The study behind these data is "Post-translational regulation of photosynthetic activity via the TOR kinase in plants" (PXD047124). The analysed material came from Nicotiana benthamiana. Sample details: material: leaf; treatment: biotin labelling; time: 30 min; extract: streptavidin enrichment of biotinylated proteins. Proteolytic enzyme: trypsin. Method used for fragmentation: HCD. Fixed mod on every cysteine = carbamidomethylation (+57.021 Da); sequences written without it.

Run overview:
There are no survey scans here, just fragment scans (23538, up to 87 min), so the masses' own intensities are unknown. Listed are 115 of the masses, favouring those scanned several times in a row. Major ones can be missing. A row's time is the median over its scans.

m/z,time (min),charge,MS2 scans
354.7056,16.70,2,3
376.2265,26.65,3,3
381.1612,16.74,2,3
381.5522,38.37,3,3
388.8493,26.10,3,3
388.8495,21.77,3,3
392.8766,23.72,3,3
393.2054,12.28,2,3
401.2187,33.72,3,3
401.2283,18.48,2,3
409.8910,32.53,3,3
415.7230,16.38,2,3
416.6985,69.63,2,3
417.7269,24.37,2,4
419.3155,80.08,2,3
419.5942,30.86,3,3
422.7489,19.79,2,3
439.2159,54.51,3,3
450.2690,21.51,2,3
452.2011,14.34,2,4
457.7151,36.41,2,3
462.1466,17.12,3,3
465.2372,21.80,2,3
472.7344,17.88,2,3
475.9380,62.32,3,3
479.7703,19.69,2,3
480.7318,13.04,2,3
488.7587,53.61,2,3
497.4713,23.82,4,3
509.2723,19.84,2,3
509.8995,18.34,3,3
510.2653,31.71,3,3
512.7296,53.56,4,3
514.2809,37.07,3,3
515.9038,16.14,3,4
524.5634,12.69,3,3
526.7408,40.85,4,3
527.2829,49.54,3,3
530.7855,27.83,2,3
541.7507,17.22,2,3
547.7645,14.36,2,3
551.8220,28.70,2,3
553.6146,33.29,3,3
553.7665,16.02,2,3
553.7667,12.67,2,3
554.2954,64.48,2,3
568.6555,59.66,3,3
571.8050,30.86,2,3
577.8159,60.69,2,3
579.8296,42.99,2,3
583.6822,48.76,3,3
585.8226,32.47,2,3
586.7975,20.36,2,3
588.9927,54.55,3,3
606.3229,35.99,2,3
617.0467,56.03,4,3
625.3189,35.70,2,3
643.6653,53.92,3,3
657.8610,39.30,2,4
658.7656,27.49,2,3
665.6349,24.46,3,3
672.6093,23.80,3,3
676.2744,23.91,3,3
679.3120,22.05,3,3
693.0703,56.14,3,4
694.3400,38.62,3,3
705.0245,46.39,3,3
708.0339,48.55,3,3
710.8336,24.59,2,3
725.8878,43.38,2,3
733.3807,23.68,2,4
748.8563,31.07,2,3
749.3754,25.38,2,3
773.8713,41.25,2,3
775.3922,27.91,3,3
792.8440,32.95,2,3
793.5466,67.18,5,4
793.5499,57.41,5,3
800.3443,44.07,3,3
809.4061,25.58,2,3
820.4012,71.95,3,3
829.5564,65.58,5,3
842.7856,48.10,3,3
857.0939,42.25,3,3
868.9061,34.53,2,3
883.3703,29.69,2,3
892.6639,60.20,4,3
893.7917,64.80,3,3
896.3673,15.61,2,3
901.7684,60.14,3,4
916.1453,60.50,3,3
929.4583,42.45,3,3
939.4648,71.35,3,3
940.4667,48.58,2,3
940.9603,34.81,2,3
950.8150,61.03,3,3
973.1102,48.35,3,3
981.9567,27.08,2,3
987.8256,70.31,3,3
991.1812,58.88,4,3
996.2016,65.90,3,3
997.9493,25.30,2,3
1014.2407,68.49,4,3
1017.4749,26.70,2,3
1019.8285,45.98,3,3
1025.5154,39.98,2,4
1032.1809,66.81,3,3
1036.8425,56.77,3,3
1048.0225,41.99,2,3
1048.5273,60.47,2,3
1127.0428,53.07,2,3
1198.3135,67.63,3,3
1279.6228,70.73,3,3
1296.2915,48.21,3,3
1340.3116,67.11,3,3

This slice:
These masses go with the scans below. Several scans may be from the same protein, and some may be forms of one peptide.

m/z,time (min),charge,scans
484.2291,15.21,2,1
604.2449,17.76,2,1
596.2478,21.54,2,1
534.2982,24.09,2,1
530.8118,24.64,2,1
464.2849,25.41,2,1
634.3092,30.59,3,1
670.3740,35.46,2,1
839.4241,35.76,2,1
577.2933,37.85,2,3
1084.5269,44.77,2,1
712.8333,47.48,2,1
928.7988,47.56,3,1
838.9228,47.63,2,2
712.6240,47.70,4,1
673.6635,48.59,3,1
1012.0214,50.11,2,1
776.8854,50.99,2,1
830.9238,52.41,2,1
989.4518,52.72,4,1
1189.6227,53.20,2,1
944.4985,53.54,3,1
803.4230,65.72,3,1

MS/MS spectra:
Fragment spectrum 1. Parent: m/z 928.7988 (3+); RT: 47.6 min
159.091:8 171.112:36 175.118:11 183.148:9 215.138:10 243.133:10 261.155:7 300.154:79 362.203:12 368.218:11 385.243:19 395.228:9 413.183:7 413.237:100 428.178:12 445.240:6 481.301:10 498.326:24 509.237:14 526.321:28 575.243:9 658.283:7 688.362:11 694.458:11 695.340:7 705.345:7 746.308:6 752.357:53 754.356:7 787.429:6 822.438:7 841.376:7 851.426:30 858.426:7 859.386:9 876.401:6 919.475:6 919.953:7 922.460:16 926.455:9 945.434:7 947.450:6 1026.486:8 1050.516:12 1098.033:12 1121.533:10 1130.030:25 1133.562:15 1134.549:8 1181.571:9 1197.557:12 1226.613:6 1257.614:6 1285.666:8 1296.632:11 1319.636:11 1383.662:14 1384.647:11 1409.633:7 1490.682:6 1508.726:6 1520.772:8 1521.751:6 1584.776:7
Peptide: GLELIPSENFTSLSVM[Oxidation]QAVGSVM[Oxidation]TNK [near certain]
Peak labels:
171.11,b2
215.14,int LE-CO
243.13,int LE
261.16,y2
300.15,b3
362.20,y3
385.24,a4
395.23,b4-H2O
413.24,b4
428.18,int PSEN
445.24,y4-CH4SO
498.33,a5
509.24,y4
526.32,b5
575.24,int PSENF
688.36,y7-CH4SO
695.34,y6
752.36,y7
787.43,y8-CH4SO
851.43,y8
922.46,y9
1050.52,y10
1098.03,y21-CH4SO++
1130.03,y21++
1133.56,y11-CH4SO
1197.56,y11
1296.63,y12
1383.66,y13

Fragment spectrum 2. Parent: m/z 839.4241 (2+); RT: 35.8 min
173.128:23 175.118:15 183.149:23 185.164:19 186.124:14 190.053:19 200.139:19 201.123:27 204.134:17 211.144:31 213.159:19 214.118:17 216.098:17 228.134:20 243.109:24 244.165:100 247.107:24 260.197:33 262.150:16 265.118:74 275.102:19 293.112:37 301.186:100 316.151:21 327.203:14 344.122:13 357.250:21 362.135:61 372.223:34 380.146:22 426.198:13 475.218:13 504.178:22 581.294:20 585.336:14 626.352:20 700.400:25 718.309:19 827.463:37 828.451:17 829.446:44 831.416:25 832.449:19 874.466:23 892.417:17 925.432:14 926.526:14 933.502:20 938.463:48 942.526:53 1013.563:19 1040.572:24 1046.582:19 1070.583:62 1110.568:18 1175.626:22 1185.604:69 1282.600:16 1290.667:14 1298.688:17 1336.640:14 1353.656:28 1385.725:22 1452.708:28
Peptide: EYSLDGALENTQLPK [near certain]
Peak labels:
244.17,y2
265.12,a2
275.10,b2-H2O
293.11,b2
316.15,int SLD
357.25,y3
362.14,b3-H2O
380.15,b3
475.22,b4-H2O
700.40,y6
718.31,b7-H2O
829.45,y7
942.53,y8
1013.56,y9
1070.58,y10
1185.60,y11
1298.69,y12
1385.73,y13

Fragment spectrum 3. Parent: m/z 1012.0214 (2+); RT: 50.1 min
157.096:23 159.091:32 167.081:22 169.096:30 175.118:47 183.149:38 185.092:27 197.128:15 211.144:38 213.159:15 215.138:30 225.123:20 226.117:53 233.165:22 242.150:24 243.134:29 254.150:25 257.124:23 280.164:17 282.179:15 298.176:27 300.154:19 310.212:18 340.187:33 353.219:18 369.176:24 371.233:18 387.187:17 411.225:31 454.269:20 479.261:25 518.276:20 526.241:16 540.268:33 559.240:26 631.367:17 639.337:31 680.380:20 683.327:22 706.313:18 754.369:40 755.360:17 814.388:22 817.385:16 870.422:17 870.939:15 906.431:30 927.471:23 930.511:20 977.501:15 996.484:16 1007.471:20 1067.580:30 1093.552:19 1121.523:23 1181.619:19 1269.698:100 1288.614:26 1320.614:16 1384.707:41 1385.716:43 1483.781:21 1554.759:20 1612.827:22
Peptide: APLEEVDPEIADIIELEK [very likely]
Peak labels:
169.10,b2
282.18,b3
300.15,int IAD
340.19,int PLE
371.23,y3-H2O
411.23,b4
518.28,y4
540.27,b5
631.37,y5
639.34,b6
683.33,int PLEEVD
754.37,b7
930.51,y8
1093.55,b10
1269.70,y11
1384.71,y12
1385.72,y12 M+1
1483.78,y13
1612.83,y14

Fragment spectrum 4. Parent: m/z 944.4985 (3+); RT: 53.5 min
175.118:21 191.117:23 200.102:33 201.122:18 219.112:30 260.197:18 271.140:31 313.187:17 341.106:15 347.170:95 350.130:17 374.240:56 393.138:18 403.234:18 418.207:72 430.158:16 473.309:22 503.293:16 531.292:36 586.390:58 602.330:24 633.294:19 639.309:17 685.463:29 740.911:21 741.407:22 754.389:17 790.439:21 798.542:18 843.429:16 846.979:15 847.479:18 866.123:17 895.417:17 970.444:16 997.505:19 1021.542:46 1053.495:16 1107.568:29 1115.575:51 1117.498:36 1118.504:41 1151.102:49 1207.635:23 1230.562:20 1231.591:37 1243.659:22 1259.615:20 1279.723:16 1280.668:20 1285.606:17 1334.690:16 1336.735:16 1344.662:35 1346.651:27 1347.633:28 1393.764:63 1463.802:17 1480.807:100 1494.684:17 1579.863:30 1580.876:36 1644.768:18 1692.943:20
Peptide: FAQALAGMGYELVSGGTENHLVLVNLK [near certain]
Peak labels:
191.12,a2
200.10,int AQ
219.11,b2
260.20,y2
271.14,int AQA
313.19,int QAL
347.17,b3
350.13,int GYE
374.24,y3
418.21,b4
473.31,y4
503.29,a5
531.29,b5
586.39,y5
602.33,b6
685.46,y6
740.91,y14++
741.41,y14++ M+1
790.44,y15++
798.54,y7
846.98,y16++
847.48,y16++ M+1
1021.54,y19++
1115.58,y21++
1151.10,y22++
1207.64,y23++
1279.72,y11
1334.69,b26-NH3++
1336.74,y12
1393.76,y13
1463.80,y14-NH3
1480.81,y14
1579.86,y15
1580.88,y15 M+1
1692.94,y16

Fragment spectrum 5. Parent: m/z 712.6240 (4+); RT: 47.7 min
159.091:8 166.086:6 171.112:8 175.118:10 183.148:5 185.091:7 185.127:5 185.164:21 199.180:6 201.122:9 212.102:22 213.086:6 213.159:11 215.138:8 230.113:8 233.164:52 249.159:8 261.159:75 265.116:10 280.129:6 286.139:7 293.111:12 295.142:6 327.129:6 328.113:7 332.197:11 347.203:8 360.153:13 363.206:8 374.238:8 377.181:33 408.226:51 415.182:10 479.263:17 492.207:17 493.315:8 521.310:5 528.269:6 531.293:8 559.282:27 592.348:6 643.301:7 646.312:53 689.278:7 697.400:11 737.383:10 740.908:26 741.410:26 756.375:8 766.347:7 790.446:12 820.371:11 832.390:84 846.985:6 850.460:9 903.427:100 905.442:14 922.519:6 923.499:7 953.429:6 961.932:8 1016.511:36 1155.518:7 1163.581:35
Peptide: FAQALSGMGYELVSGGTENHLVLVNLK [toss-up]; or FAQALAGM[Oxidation]GYELVSGGTENHLVLVNLK [long shot]
More than one sequence is compatible with the scan.
Peak labels (top candidate):
374.24,y3
531.29,b5
697.40,y13++
740.91,y14++
741.41,y14++ M+1
790.45,y15++
846.99,y16++
1155.52,b11

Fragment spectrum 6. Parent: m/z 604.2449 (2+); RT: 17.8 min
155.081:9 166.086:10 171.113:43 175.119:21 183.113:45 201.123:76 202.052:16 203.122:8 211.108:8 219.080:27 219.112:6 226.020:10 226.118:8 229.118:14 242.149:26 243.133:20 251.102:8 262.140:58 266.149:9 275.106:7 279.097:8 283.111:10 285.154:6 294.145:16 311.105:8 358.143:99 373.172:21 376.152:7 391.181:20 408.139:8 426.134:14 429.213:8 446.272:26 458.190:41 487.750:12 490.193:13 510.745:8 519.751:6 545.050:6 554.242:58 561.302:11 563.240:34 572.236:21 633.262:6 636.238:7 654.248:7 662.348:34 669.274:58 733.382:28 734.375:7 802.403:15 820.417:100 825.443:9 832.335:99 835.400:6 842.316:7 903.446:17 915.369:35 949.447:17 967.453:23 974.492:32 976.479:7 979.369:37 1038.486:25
Peptide: EVM[Oxidation]YDYEDK [near certain]
Peak labels:
201.12,a2
211.11,b2-H2O
229.12,b2
262.14,y2
358.14,b3-H2O
373.17,y3-H2O
376.15,b3
391.18,y3
408.14,int DYE
426.13,int M[Oxidation]YD
458.19,y7-CH4SO++
490.19,y7++
554.24,y4
636.24,b5-H2O
654.25,b5
669.27,y5
832.34,y6
915.37,y7-CH4SO
979.37,y7

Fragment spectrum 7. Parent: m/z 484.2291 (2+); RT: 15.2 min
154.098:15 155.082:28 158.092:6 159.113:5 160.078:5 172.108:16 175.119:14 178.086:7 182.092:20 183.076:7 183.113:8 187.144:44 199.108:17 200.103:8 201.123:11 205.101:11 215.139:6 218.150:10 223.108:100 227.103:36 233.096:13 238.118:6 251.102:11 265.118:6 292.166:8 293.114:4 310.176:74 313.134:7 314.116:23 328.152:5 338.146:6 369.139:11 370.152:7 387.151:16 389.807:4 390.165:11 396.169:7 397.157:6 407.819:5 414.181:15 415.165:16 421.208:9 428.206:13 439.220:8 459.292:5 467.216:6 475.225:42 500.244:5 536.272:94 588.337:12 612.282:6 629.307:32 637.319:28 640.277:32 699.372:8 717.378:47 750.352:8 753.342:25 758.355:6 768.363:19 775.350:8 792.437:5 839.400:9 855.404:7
Peptide: QAMTPEYK [near certain]
Peak labels:
172.11,a2
182.09,b2-H2O
183.08,b2-NH3
199.11,int TP
200.10,b2
205.10,int MT-CO
227.10,int PE
233.10,int MT
265.12,int EY-CO
292.17,y2-H2O
293.11,int EY
310.18,y2
313.13,b3-H2O
314.12,b3-NH3
328.15,int TPE
390.17,int PEY
414.18,b4-H2O
415.17,b4-NH3
421.21,y3-H2O
439.22,y3
475.23,p-H2O++
536.27,y4
637.32,y5
640.28,b6-H2O
750.35,y6-H2O
768.36,y6
839.40,y7

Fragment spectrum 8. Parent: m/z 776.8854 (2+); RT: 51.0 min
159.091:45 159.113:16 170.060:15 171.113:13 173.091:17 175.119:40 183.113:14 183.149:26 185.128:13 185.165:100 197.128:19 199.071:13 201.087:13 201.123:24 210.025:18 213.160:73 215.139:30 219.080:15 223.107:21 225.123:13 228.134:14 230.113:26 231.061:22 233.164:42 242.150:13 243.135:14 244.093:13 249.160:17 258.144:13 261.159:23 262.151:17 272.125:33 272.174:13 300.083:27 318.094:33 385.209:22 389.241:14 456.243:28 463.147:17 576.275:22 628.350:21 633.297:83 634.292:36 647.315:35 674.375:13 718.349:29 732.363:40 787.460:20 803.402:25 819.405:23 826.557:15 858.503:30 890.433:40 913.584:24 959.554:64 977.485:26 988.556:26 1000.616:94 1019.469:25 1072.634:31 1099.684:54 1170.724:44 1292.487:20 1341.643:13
Peptide: DDSYLTALDAVLEK [very likely]
Peak labels:
231.06,b2
258.14,y2-H2O
300.08,b3-H2O
318.09,b3
389.24,y3
463.15,b4-H2O
674.38,y6
787.46,y7
858.50,y8
959.55,y9
1072.63,y10

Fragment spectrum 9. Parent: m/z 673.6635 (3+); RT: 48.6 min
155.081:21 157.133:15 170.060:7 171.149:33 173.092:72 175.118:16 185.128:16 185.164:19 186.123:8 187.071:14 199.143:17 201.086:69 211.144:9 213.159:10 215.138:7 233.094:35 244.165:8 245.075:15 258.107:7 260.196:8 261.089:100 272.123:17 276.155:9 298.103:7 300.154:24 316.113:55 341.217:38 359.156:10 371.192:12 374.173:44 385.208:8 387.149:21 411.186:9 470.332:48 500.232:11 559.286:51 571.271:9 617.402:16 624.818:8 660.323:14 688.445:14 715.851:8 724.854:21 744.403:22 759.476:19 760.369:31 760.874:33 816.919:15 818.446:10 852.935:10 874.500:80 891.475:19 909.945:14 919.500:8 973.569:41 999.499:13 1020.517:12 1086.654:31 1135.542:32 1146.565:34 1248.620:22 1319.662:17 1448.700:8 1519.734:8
Peptide: AEDALAEALDEFGKPWEK [near certain]
Peak labels:
173.09,a2
201.09,b2
272.12,int AEA
276.16,y2
298.10,b3-H2O
300.15,int DAL
316.11,b3
359.16,a4
371.19,int DALA
385.21,int ALAE
387.15,b4
500.23,b5
559.29,y4
571.27,b6
624.82,y10++
715.85,y12-H2O++
724.85,y12++
744.40,y6
760.37,y13++
760.87,y13++ M+1
816.92,y14++
891.48,y7
909.95,y16++
1020.52,y8
1135.54,y9
1248.62,y10
1319.66,y11
1448.70,y12
1519.73,y13
Likely interfering peptide: MELVDAAFPLLK/2 at m/z 673.87, with y2 260.20, b2 261.09, b3 374.17, y4 470.33, y5 617.40, y7 759.48, y8 874.50, y9 973.57, y10 1086.65

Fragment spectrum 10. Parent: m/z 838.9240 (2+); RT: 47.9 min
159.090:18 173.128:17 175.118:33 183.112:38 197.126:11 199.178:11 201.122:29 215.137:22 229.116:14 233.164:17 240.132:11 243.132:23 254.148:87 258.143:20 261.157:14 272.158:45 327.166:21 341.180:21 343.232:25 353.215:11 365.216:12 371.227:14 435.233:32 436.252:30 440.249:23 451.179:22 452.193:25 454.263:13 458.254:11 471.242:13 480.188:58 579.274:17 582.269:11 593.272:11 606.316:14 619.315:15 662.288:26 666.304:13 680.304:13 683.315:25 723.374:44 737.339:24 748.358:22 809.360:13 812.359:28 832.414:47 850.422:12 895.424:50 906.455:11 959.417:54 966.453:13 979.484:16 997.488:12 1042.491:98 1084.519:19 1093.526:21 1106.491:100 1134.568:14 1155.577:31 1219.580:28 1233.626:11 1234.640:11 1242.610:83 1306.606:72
Peptide: ISAVSIFFETM[Oxidation]PYR [near certain]
Peak labels:
173.13,a2
175.12,y1
183.11,b2-H2O
201.12,b2
233.16,int IF-CO
240.13,int SAV-H2O
254.15,b3-H2O
258.14,int SAV
261.16,int IF
272.16,b3
343.23,a4
353.22,b4-H2O
371.23,b4
435.23,y3
440.25,b5-H2O
458.25,b5
582.27,y4
619.32,y5-CH4SO
683.32,y5
748.36,y6-CH4SO
812.36,y6
895.42,y7-CH4SO
959.42,y7
1042.49,y8-CH4SO
1106.49,y8
1155.58,y9-CH4SO
1219.58,y9
1242.61,b11
1306.61,y10

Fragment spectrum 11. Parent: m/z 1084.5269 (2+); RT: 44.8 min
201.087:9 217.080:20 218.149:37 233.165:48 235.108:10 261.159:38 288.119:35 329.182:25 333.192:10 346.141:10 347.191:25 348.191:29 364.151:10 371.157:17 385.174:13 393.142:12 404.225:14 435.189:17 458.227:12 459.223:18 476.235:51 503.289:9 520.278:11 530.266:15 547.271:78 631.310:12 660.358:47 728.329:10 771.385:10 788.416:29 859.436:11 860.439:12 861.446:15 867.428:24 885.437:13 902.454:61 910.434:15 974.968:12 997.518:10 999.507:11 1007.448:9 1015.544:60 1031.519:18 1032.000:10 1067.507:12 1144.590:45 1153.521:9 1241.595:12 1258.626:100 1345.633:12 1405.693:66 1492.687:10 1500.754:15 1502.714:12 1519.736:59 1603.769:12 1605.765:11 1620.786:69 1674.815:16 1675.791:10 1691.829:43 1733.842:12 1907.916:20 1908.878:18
Peptide: LFSEATNFNELNQLAEEAK [near certain]
Peak labels:
201.09,int EA
217.08,int SE
218.15,y2
233.17,a2
235.11,int FS
261.16,b2
288.12,int SEA
329.18,y3-H2O
346.14,int FSE-H2O
347.19,y3
348.19,b3
364.15,int FSE
435.19,int FSEA
458.23,y4-H2O
459.22,b4-H2O
476.24,y4
530.27,b5-H2O
547.27,y5
631.31,b6-H2O
660.36,y6
771.39,y7-NH3
788.42,y7
885.44,y8-NH3
902.45,y8
910.43,b8
997.52,y9-H2O
1007.45,b9-NH3
1015.54,y9
1144.59,y10
1153.52,b10
1241.60,y11-NH3
1258.63,y11
1405.69,y12
1502.71,y13-NH3
1519.74,y13
1603.77,b14-H2O
1620.79,y14
1674.82,b15-H2O
1675.79,b15-NH3
1691.83,y15
1907.92,y17

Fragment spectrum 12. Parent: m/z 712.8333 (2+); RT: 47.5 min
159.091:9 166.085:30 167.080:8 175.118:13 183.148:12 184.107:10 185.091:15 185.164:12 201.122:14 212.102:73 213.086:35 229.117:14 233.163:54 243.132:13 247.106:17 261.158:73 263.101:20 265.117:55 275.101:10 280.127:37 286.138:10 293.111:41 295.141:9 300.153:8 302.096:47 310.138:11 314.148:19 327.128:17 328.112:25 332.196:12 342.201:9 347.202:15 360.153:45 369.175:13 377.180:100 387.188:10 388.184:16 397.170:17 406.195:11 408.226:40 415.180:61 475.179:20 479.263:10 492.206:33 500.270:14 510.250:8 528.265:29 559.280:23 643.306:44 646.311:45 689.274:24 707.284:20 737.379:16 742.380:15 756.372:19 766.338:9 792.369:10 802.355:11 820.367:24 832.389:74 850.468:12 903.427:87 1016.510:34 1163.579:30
Peptide: EYLN[Deamidated]GELIDPNF [very likely]
Peak labels:
166.09,y1
263.10,y2-NH3
265.12,a2
275.10,b2-H2O
280.13,y2
286.14,int LN[Deamidated]G
293.11,b2
300.15,int GEL
302.10,int N[Deamidated]GE
327.13,int DPN
342.20,int LID
360.15,y3-NH3
377.18,y3
388.18,b3-H2O
406.20,b3
415.18,int LN[Deamidated]GE
475.18,y4-NH3
492.21,y4
689.27,b6-H2O
707.28,b6
792.37,a7
802.36,b7-H2O
820.37,b7

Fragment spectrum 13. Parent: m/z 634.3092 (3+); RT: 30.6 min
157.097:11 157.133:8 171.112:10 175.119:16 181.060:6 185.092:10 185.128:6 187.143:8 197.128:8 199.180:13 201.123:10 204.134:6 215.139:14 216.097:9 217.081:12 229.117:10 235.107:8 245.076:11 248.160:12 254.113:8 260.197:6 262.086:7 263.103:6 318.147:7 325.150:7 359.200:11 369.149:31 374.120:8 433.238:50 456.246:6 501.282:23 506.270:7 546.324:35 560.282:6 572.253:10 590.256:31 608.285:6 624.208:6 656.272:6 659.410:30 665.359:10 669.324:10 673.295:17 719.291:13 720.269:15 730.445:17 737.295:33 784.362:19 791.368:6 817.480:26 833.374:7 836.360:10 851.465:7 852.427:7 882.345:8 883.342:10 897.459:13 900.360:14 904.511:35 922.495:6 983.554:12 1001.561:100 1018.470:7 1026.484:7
Peptide: LGM[Oxidation]GTNM[Oxidation]YPSSALLGQTK [near certain]
Peak labels:
157.10,int PS-CO
157.13,int AL-CO
171.11,b2
185.09,int PS
185.13,int AL
216.10,int TN
248.16,y2
262.09,int NM[Oxidation]
318.15,b3
433.24,y4
456.25,int PSSAL
501.28,y10++
546.32,y5
572.25,b6-H2O
590.26,b6
659.41,y6
673.30,b7-CH4SO
719.29,b7-H2O
720.27,b7-NH3
730.45,y7
737.30,b7
817.48,y8
836.36,b8-CH4SO
882.35,b8-H2O
883.34,b8-NH3
900.36,b8
904.51,y9
983.55,y10-H2O
1001.56,y10

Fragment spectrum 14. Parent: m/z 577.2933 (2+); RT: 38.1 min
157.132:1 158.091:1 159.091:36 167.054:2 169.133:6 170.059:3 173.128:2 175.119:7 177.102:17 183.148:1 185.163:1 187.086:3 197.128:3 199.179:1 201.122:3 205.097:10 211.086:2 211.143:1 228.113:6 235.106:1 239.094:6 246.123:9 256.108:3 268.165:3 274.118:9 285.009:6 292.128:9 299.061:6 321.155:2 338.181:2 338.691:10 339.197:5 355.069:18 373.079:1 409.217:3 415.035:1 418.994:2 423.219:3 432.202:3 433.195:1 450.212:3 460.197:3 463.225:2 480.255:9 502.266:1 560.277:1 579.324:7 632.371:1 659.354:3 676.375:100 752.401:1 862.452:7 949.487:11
Peptide: GFSWPVAAYR [near certain]
Peak labels:
158.09,y1-NH3
159.09,Imm-W
169.13,int PV-CO
175.12,y1
177.10,a2
187.09,b2-H2O
197.13,int PV
205.10,b2
235.11,int FS
268.17,int PVA
274.12,b3-H2O
292.13,b3
321.16,y2-NH3
338.18,y2
338.69,y6++
409.22,y3
423.22,y7-NH3++
460.20,b4-H2O
463.23,y4-NH3
480.26,y4
502.27,int PVAAY
579.32,y5
659.35,y6-NH3
676.38,y6
862.45,y7
949.49,y8

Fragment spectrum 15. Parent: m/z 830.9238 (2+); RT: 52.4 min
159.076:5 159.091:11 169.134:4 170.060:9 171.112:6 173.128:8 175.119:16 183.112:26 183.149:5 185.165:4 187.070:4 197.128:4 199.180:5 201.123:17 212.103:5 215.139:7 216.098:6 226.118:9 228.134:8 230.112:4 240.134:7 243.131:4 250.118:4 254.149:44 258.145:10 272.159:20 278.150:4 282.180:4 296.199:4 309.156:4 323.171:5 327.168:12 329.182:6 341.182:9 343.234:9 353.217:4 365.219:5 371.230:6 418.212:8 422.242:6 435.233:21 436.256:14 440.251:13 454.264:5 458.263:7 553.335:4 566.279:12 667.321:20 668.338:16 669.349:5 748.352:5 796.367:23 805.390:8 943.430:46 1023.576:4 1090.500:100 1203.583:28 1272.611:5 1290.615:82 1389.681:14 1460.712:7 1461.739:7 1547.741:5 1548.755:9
Against scan 10, the neutral mass is about 16.00 Da lighter. The peaks in common include that scan's b2, b3, b4, b5, y1 and y3. Shifted by that mass: that scan's y4 to 566.28, y5 to 667.32, y6 to 796.37, y7 to 943.43, y8 to 1090.50.
Peptide: ISAVSIFFETMPYR [near certain]
Peak labels:
159.08,int SA
171.11,int AV
173.13,a2
175.12,y1
183.11,b2-H2O
201.12,b2
240.13,int SAV-H2O
254.15,b3-H2O
258.15,int SAV
272.16,b3
343.23,a4
353.22,b4-H2O
371.23,b4
418.21,y3-NH3
435.23,y3
440.25,b5-H2O
458.26,b5
553.34,b6-H2O
566.28,y4
667.32,y5
796.37,y6
943.43,y7
1090.50,y8
1203.58,y9
1272.61,y10-H2O
1290.62,y10
1389.68,y11
1460.71,y12
1547.74,y13
1548.76,y13 M+1

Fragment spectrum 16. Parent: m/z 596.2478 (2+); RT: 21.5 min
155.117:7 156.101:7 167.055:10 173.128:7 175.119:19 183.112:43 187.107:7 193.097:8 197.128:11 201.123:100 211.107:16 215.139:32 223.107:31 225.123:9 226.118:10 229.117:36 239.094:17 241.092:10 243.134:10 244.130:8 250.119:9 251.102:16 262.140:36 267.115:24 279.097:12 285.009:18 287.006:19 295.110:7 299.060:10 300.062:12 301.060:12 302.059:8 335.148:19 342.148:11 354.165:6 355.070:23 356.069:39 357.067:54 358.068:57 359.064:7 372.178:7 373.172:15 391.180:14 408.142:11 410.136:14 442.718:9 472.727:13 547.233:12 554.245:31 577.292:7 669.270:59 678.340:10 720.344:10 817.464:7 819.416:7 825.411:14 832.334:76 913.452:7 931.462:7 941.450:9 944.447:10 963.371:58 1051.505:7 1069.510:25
Relative to scan 6, the neutral mass is about 15.99 Da lighter. The peaks in common include that scan's b2, y2, y3, y4, y5 and y6. Shifted by that mass: that scan's y7 to 963.37.
Peptide: EVMYDYEDK [near certain]
Peak labels:
201.12,a2
211.11,b2-H2O
229.12,b2
244.13,y2-H2O
262.14,y2
342.15,b3-H2O
373.17,y3-H2O
391.18,y3
410.14,int MYD
554.25,y4
669.27,y5
832.33,y6
963.37,y7

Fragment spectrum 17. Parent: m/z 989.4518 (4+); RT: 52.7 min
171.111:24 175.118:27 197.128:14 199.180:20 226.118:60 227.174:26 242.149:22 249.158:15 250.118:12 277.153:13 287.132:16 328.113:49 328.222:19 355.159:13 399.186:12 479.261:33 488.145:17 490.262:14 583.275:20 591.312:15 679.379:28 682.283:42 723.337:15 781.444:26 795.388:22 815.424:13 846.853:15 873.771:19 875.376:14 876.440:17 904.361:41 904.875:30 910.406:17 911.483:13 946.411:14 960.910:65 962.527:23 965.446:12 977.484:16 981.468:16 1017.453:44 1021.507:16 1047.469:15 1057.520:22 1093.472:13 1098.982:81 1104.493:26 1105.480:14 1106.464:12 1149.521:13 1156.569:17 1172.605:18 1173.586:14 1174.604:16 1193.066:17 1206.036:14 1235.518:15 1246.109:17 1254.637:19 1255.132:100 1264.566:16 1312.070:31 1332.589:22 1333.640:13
Peptide: LITPEGAVEFDCPDDVYILDQAEEMGHDLPYSCR [very likely]
Peak labels:
175.12,y1
199.18,a2
227.17,b2
328.11,int PDD
328.22,b3
355.16,int PEGA
488.15,int DCPD
781.44,b8
795.39,y6
846.85,y14++
904.36,y15++
910.41,y7
960.91,y16++
1017.45,y17++
1047.47,y8
1098.98,y18++
1104.49,y9
1206.04,y20++
1235.52,y10
1312.07,y22++
1332.59,b12

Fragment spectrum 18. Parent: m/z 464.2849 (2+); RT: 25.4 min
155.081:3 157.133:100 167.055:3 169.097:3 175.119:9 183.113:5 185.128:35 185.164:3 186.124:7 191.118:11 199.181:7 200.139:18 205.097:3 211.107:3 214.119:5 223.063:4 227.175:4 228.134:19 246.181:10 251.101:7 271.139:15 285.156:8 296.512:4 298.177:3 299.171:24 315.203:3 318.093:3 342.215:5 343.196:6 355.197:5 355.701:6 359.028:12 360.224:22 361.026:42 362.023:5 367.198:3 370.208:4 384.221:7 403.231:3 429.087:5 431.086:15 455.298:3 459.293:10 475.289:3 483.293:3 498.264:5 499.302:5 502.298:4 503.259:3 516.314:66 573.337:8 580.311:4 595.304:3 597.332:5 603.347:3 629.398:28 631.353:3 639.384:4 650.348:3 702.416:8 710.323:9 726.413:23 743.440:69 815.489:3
Peptide: ALNLGVNVK [near certain]
Peak labels:
157.13,a2
185.13,b2
186.12,int VN-CO
200.14,int LN-CO
214.12,int VN
228.13,int LN
246.18,y2
271.14,int GVN
285.16,int NLG
299.17,b3
315.20,y6++
342.22,y3-H2O
343.20,y3-NH3
360.22,y3
370.21,int GVNV
384.22,int NLGV
459.29,y4
516.31,y5
629.40,y6
726.41,y7-NH3
743.44,y7

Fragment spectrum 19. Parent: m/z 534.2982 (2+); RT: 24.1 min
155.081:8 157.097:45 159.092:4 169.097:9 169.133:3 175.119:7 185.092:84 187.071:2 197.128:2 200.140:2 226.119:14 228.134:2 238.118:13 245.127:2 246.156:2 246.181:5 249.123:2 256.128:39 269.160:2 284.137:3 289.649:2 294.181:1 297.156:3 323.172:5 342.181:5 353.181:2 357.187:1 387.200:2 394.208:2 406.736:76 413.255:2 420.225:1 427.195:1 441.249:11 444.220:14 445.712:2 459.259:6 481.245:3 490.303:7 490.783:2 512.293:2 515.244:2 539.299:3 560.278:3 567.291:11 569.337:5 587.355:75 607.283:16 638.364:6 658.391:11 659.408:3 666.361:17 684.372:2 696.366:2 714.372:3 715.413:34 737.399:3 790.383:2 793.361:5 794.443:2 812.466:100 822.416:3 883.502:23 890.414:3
Peptide: SPAPGAPPFVK [near certain]
Peak labels:
155.08,int PG
157.10,a2
169.10,int PA
185.09,b2
226.12,int APG
228.13,a3
238.12,b3-H2O
245.13,int PF
246.18,y2
256.13,b3
294.18,y5++
297.16,int APGA
323.17,int PAPG
342.18,int PPF
353.18,b4
394.21,int PAPGA
406.74,y8++
420.23,int PGAPP
441.25,int PPFV
481.25,b6
490.30,y4
490.78,y10++
560.28,b7-H2O
567.29,int PGAPPF
587.36,y5
658.39,y6
715.41,y7
812.47,y8
822.42,b9
883.50,y9
Likely interfering peptide: AKPVSSGSPWYGPDR/3 at m/z 535.27, with y1 175.12, b2 200.14, y3 387.20, y4 444.22, y5 607.28, y6 793.36, y7 890.41

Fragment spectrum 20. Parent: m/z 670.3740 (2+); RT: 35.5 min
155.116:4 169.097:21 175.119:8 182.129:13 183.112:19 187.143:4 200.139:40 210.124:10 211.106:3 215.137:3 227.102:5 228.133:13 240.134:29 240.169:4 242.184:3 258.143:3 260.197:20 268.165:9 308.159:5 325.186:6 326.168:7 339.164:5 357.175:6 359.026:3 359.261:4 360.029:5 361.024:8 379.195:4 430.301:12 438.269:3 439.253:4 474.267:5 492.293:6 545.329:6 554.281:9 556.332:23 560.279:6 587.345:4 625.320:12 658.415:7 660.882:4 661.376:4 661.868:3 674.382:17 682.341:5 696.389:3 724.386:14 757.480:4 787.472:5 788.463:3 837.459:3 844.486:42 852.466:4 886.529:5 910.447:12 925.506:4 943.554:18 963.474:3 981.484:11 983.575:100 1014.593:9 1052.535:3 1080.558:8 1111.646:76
Peptide: [Acetyl]-GEKPEVLDAVLK [near certain]
Peak labels:
242.18,y2-H2O
260.20,y2
308.16,int PEV-H2O
326.17,int PEV
339.16,b3-H2O
357.18,b3
359.26,y3
430.30,y4
439.25,int PEVL
492.29,y9++
545.33,y5
554.28,int PEVLD
556.33,y10++
625.32,int PEVLDA
658.42,y6
661.38,p-H2O++
661.87,p-NH3++
682.34,b6
757.48,y7
886.53,y8
910.45,b8
963.47,b9-H2O
981.48,b9
983.58,y9
1080.56,b10

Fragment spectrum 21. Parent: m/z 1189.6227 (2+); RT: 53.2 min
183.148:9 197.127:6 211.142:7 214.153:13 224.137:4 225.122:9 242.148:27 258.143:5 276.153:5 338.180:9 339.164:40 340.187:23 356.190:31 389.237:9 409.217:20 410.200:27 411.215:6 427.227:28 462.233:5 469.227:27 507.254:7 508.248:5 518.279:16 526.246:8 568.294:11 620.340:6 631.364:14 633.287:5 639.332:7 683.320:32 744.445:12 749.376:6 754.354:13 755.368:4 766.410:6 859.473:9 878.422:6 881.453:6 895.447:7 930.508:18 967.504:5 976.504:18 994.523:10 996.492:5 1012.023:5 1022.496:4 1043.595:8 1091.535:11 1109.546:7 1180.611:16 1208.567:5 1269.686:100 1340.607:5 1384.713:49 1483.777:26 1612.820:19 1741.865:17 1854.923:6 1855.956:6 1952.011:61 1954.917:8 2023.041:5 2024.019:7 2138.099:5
Relative to scan 3, the neutral mass is about 355.20 Da heavier. Recurring here: scan 3's y4, y5, y8, y11, y12, y13 and y14. Shifted by that mass: that scan's b4 to 766.41 (b7 here), b6 to 994.52 (b9 here).
Peptide: QLNAPLEEVDPEIADIIELEK [near certain]
Peak labels:
183.15,int PL-CO
211.14,int PL
214.15,a2
224.14,b2-H2O
225.12,b2-NH3
242.15,b2
258.14,y2-H2O
276.15,y2
338.18,b3-H2O
339.16,b3-NH3
340.19,int PLE
356.19,b3
389.24,y3
409.22,b4-H2O
410.20,b4-NH3
427.23,b4
469.23,int PLEE
507.25,b5-NH3
518.28,y4
526.25,int PEIAD
568.29,int PLEEV
620.34,b6-NH3
631.36,y5
639.33,int PEIADI
683.32,int PLEEVD
744.45,y6
749.38,b7-NH3
766.41,b7
859.47,y7
878.42,b8-NH3
895.45,b8
930.51,y8
967.50,y17-H2O++
976.50,y17++
994.52,b9
1012.02,y18++
1043.60,y9
1091.54,b10-H2O
1109.55,b10
1180.61,p-H2O++
1269.69,y11
1384.71,y12
1483.78,y13
1612.82,y14
1741.87,y15
1952.01,y17
2023.04,y18

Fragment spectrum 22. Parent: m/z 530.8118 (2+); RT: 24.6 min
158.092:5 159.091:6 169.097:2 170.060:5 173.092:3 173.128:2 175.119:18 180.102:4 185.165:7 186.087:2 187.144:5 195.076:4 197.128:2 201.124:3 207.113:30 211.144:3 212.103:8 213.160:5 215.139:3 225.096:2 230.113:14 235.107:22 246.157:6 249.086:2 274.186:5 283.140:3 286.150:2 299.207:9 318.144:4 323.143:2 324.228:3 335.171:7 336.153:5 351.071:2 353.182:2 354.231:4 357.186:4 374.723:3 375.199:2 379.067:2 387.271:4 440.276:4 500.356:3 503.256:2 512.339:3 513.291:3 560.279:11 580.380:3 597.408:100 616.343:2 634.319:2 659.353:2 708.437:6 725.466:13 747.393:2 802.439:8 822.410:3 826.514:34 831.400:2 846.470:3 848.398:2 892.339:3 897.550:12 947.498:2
Peptide: YATQPLIVR [near certain]
Peak labels:
158.09,y1-NH3
173.09,int AT
175.12,y1
185.17,int IV-CO
207.11,a2
211.14,int PL
212.10,int TQ-H2O
213.16,int IV
230.11,int TQ
235.11,b2
274.19,y2
299.21,y5++
318.14,b3-H2O
324.23,int PLI
336.15,b3
387.27,y3
440.28,y8-H2O++
500.36,y4
580.38,y5-NH3
597.41,y5
708.44,y6-NH3
725.47,y6
826.51,y7
897.55,y8

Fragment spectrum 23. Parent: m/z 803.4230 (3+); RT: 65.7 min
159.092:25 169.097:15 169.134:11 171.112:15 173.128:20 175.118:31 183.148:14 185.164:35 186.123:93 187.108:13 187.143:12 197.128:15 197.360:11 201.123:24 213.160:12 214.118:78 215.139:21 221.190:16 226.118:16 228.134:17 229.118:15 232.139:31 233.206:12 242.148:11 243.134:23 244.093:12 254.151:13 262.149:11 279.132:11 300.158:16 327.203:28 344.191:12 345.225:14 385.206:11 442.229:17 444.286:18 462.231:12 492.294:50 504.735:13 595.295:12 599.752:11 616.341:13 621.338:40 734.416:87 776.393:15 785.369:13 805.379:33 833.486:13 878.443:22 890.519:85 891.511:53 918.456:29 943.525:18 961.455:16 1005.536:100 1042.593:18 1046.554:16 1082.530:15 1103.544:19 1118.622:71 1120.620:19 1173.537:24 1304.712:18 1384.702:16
Peptide: NVLDFTDINASVLDGVLEFLGR with an M+1 precursor [near certain]
Peak labels:
169.10,int SV-H2O
171.11,int LG
175.12,y1
185.16,int VL-CO
186.12,a2
187.11,int SV
201.12,int LD-CO
213.16,int VL
214.12,b2
215.14,int LE-CO
228.13,int IN
229.12,int LD
232.14,y2
243.13,int LE
327.20,b3
345.23,y3
385.21,int VLDG
442.23,b4
492.29,y4
621.34,y5
734.42,y6
805.38,b7
833.49,y7
890.52,y8
918.46,b8
1005.54,y9
1103.54,b10
1118.62,y10
1173.54,b11-NH3
1304.71,y12
1384.70,b13-H2O

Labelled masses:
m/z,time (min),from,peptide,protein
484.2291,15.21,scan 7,QAMTPEYK,Serine hydroxymethyltransferase (A0A1U7YG19)
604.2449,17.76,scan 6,EVM[Oxidation]YDYEDK,a variant or close relative of Serine hydroxymethyltransferase (A0A1U7YG19)
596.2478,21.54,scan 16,EVMYDYEDK,a variant or close relative of Serine hydroxymethyltransferase (A0A1U7YG19)
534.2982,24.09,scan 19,SPAPGAPPFVK,Biotin carboxyl carrier protein of acetyl-CoA carboxylase (A0A1U7XZP5)
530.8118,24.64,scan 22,YATQPLIVR,"Bifunctional aspartokinase/homoserine dehydrogenase, chloroplastic (A0A1S4A693)"
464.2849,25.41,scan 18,ALNLGVNVK,Plasma membrane ATPase (A0A1U7Y217)
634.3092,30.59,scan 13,LGM[Oxidation]GTNM[Oxidation]YPSSALLGQTK,Plasma membrane ATPase (A0A1U7Y217)
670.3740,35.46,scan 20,[Acetyl]-GEKPEVLDAVLK,Plasma membrane ATPase (A0A1U7Y217)
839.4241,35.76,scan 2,EYSLDGALENTQLPK,"Bifunctional aspartokinase/homoserine dehydrogenase, chloroplastic (A0A1S4A693)"
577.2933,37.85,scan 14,GFSWPVAAYR,Photosystem I reaction center subunit III (A0A1U7WUA1)
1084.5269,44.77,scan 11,LFSEATNFNELNQLAEEAK,Plasma membrane ATPase (A0A1U7Y217)
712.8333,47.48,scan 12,EYLN[Deamidated]GELIDPNF,Photosystem I reaction center subunit III (A0A1U7WUA1)
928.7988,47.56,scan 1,GLELIPSENFTSLSVM[Oxidation]QAVGSVM[Oxidation]TNK,a variant or close relative of Serine hydroxymethyltransferase (A0A1U7YG19)
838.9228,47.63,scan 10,ISAVSIFFETM[Oxidation]PYR,Serine hydroxymethyltransferase (A0A1U7YG19)
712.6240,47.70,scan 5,FAQALSGMGYELVSGGTENHLVLVNLK (uncertain),-
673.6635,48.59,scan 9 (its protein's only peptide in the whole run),AEDALAEALDEFGKPWEK,threonine--tRNA ligase (A0A1U7Y6Y6) (rests on one peptide)
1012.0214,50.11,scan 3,APLEEVDPEIADIIELEK,Serine hydroxymethyltransferase (A0A1U7YG19)
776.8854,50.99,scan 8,DDSYLTALDAVLEK,"Bifunctional aspartokinase/homoserine dehydrogenase, chloroplastic (A0A1S4A693)"
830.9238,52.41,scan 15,ISAVSIFFETMPYR,Serine hydroxymethyltransferase (A0A1U7YG19)
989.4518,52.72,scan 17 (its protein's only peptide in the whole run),LITPEGAVEFDCPDDVYILDQAEEMGHDLPYSCR,Ferredoxin (P83526) (rests on one peptide)
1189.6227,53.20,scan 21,QLNAPLEEVDPEIADIIELEK,Serine hydroxymethyltransferase (A0A1U7YG19)
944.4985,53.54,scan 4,FAQALAGMGYELVSGGTENHLVLVNLK,Serine hydroxymethyltransferase (A0A1U7YG19)
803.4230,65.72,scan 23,NVLDFTDINASVLDGVLEFLGR with an M+1 precursor,9-lox

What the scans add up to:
- Scans 1, 3, 4, 6, 7, 10, 15, 16 and 21: 7 peptides of Serine hydroxymethyltransferase (LOC104246713, A0A1U7YG19, Nicotiana sylvestris) or of its close relatives.
- Scans 2, 8 and 22: 3 peptides of Bifunctional aspartokinase/homoserine dehydrogenase, chloroplastic (LOC107794170, A0A1S4A693, Nicotiana tabacum). These scans cover residues 75-89, 149-162 and 886-894 of its 922 residues.
- Scans 11, 13, 18 and 20: 4 peptides of Plasma membrane ATPase (LOC104240200, A0A1U7Y217, Nicotiana sylvestris). These scans cover residues 2-13, 504-512, 529-546 and 900-918 of its 956 residues.
- Scans 12 and 14: 2 peptides of Photosystem I reaction center subunit III (LOC104229855, A0A1U7WUA1, Nicotiana sylvestris). These scans cover residues 201-222 of its 222 residues.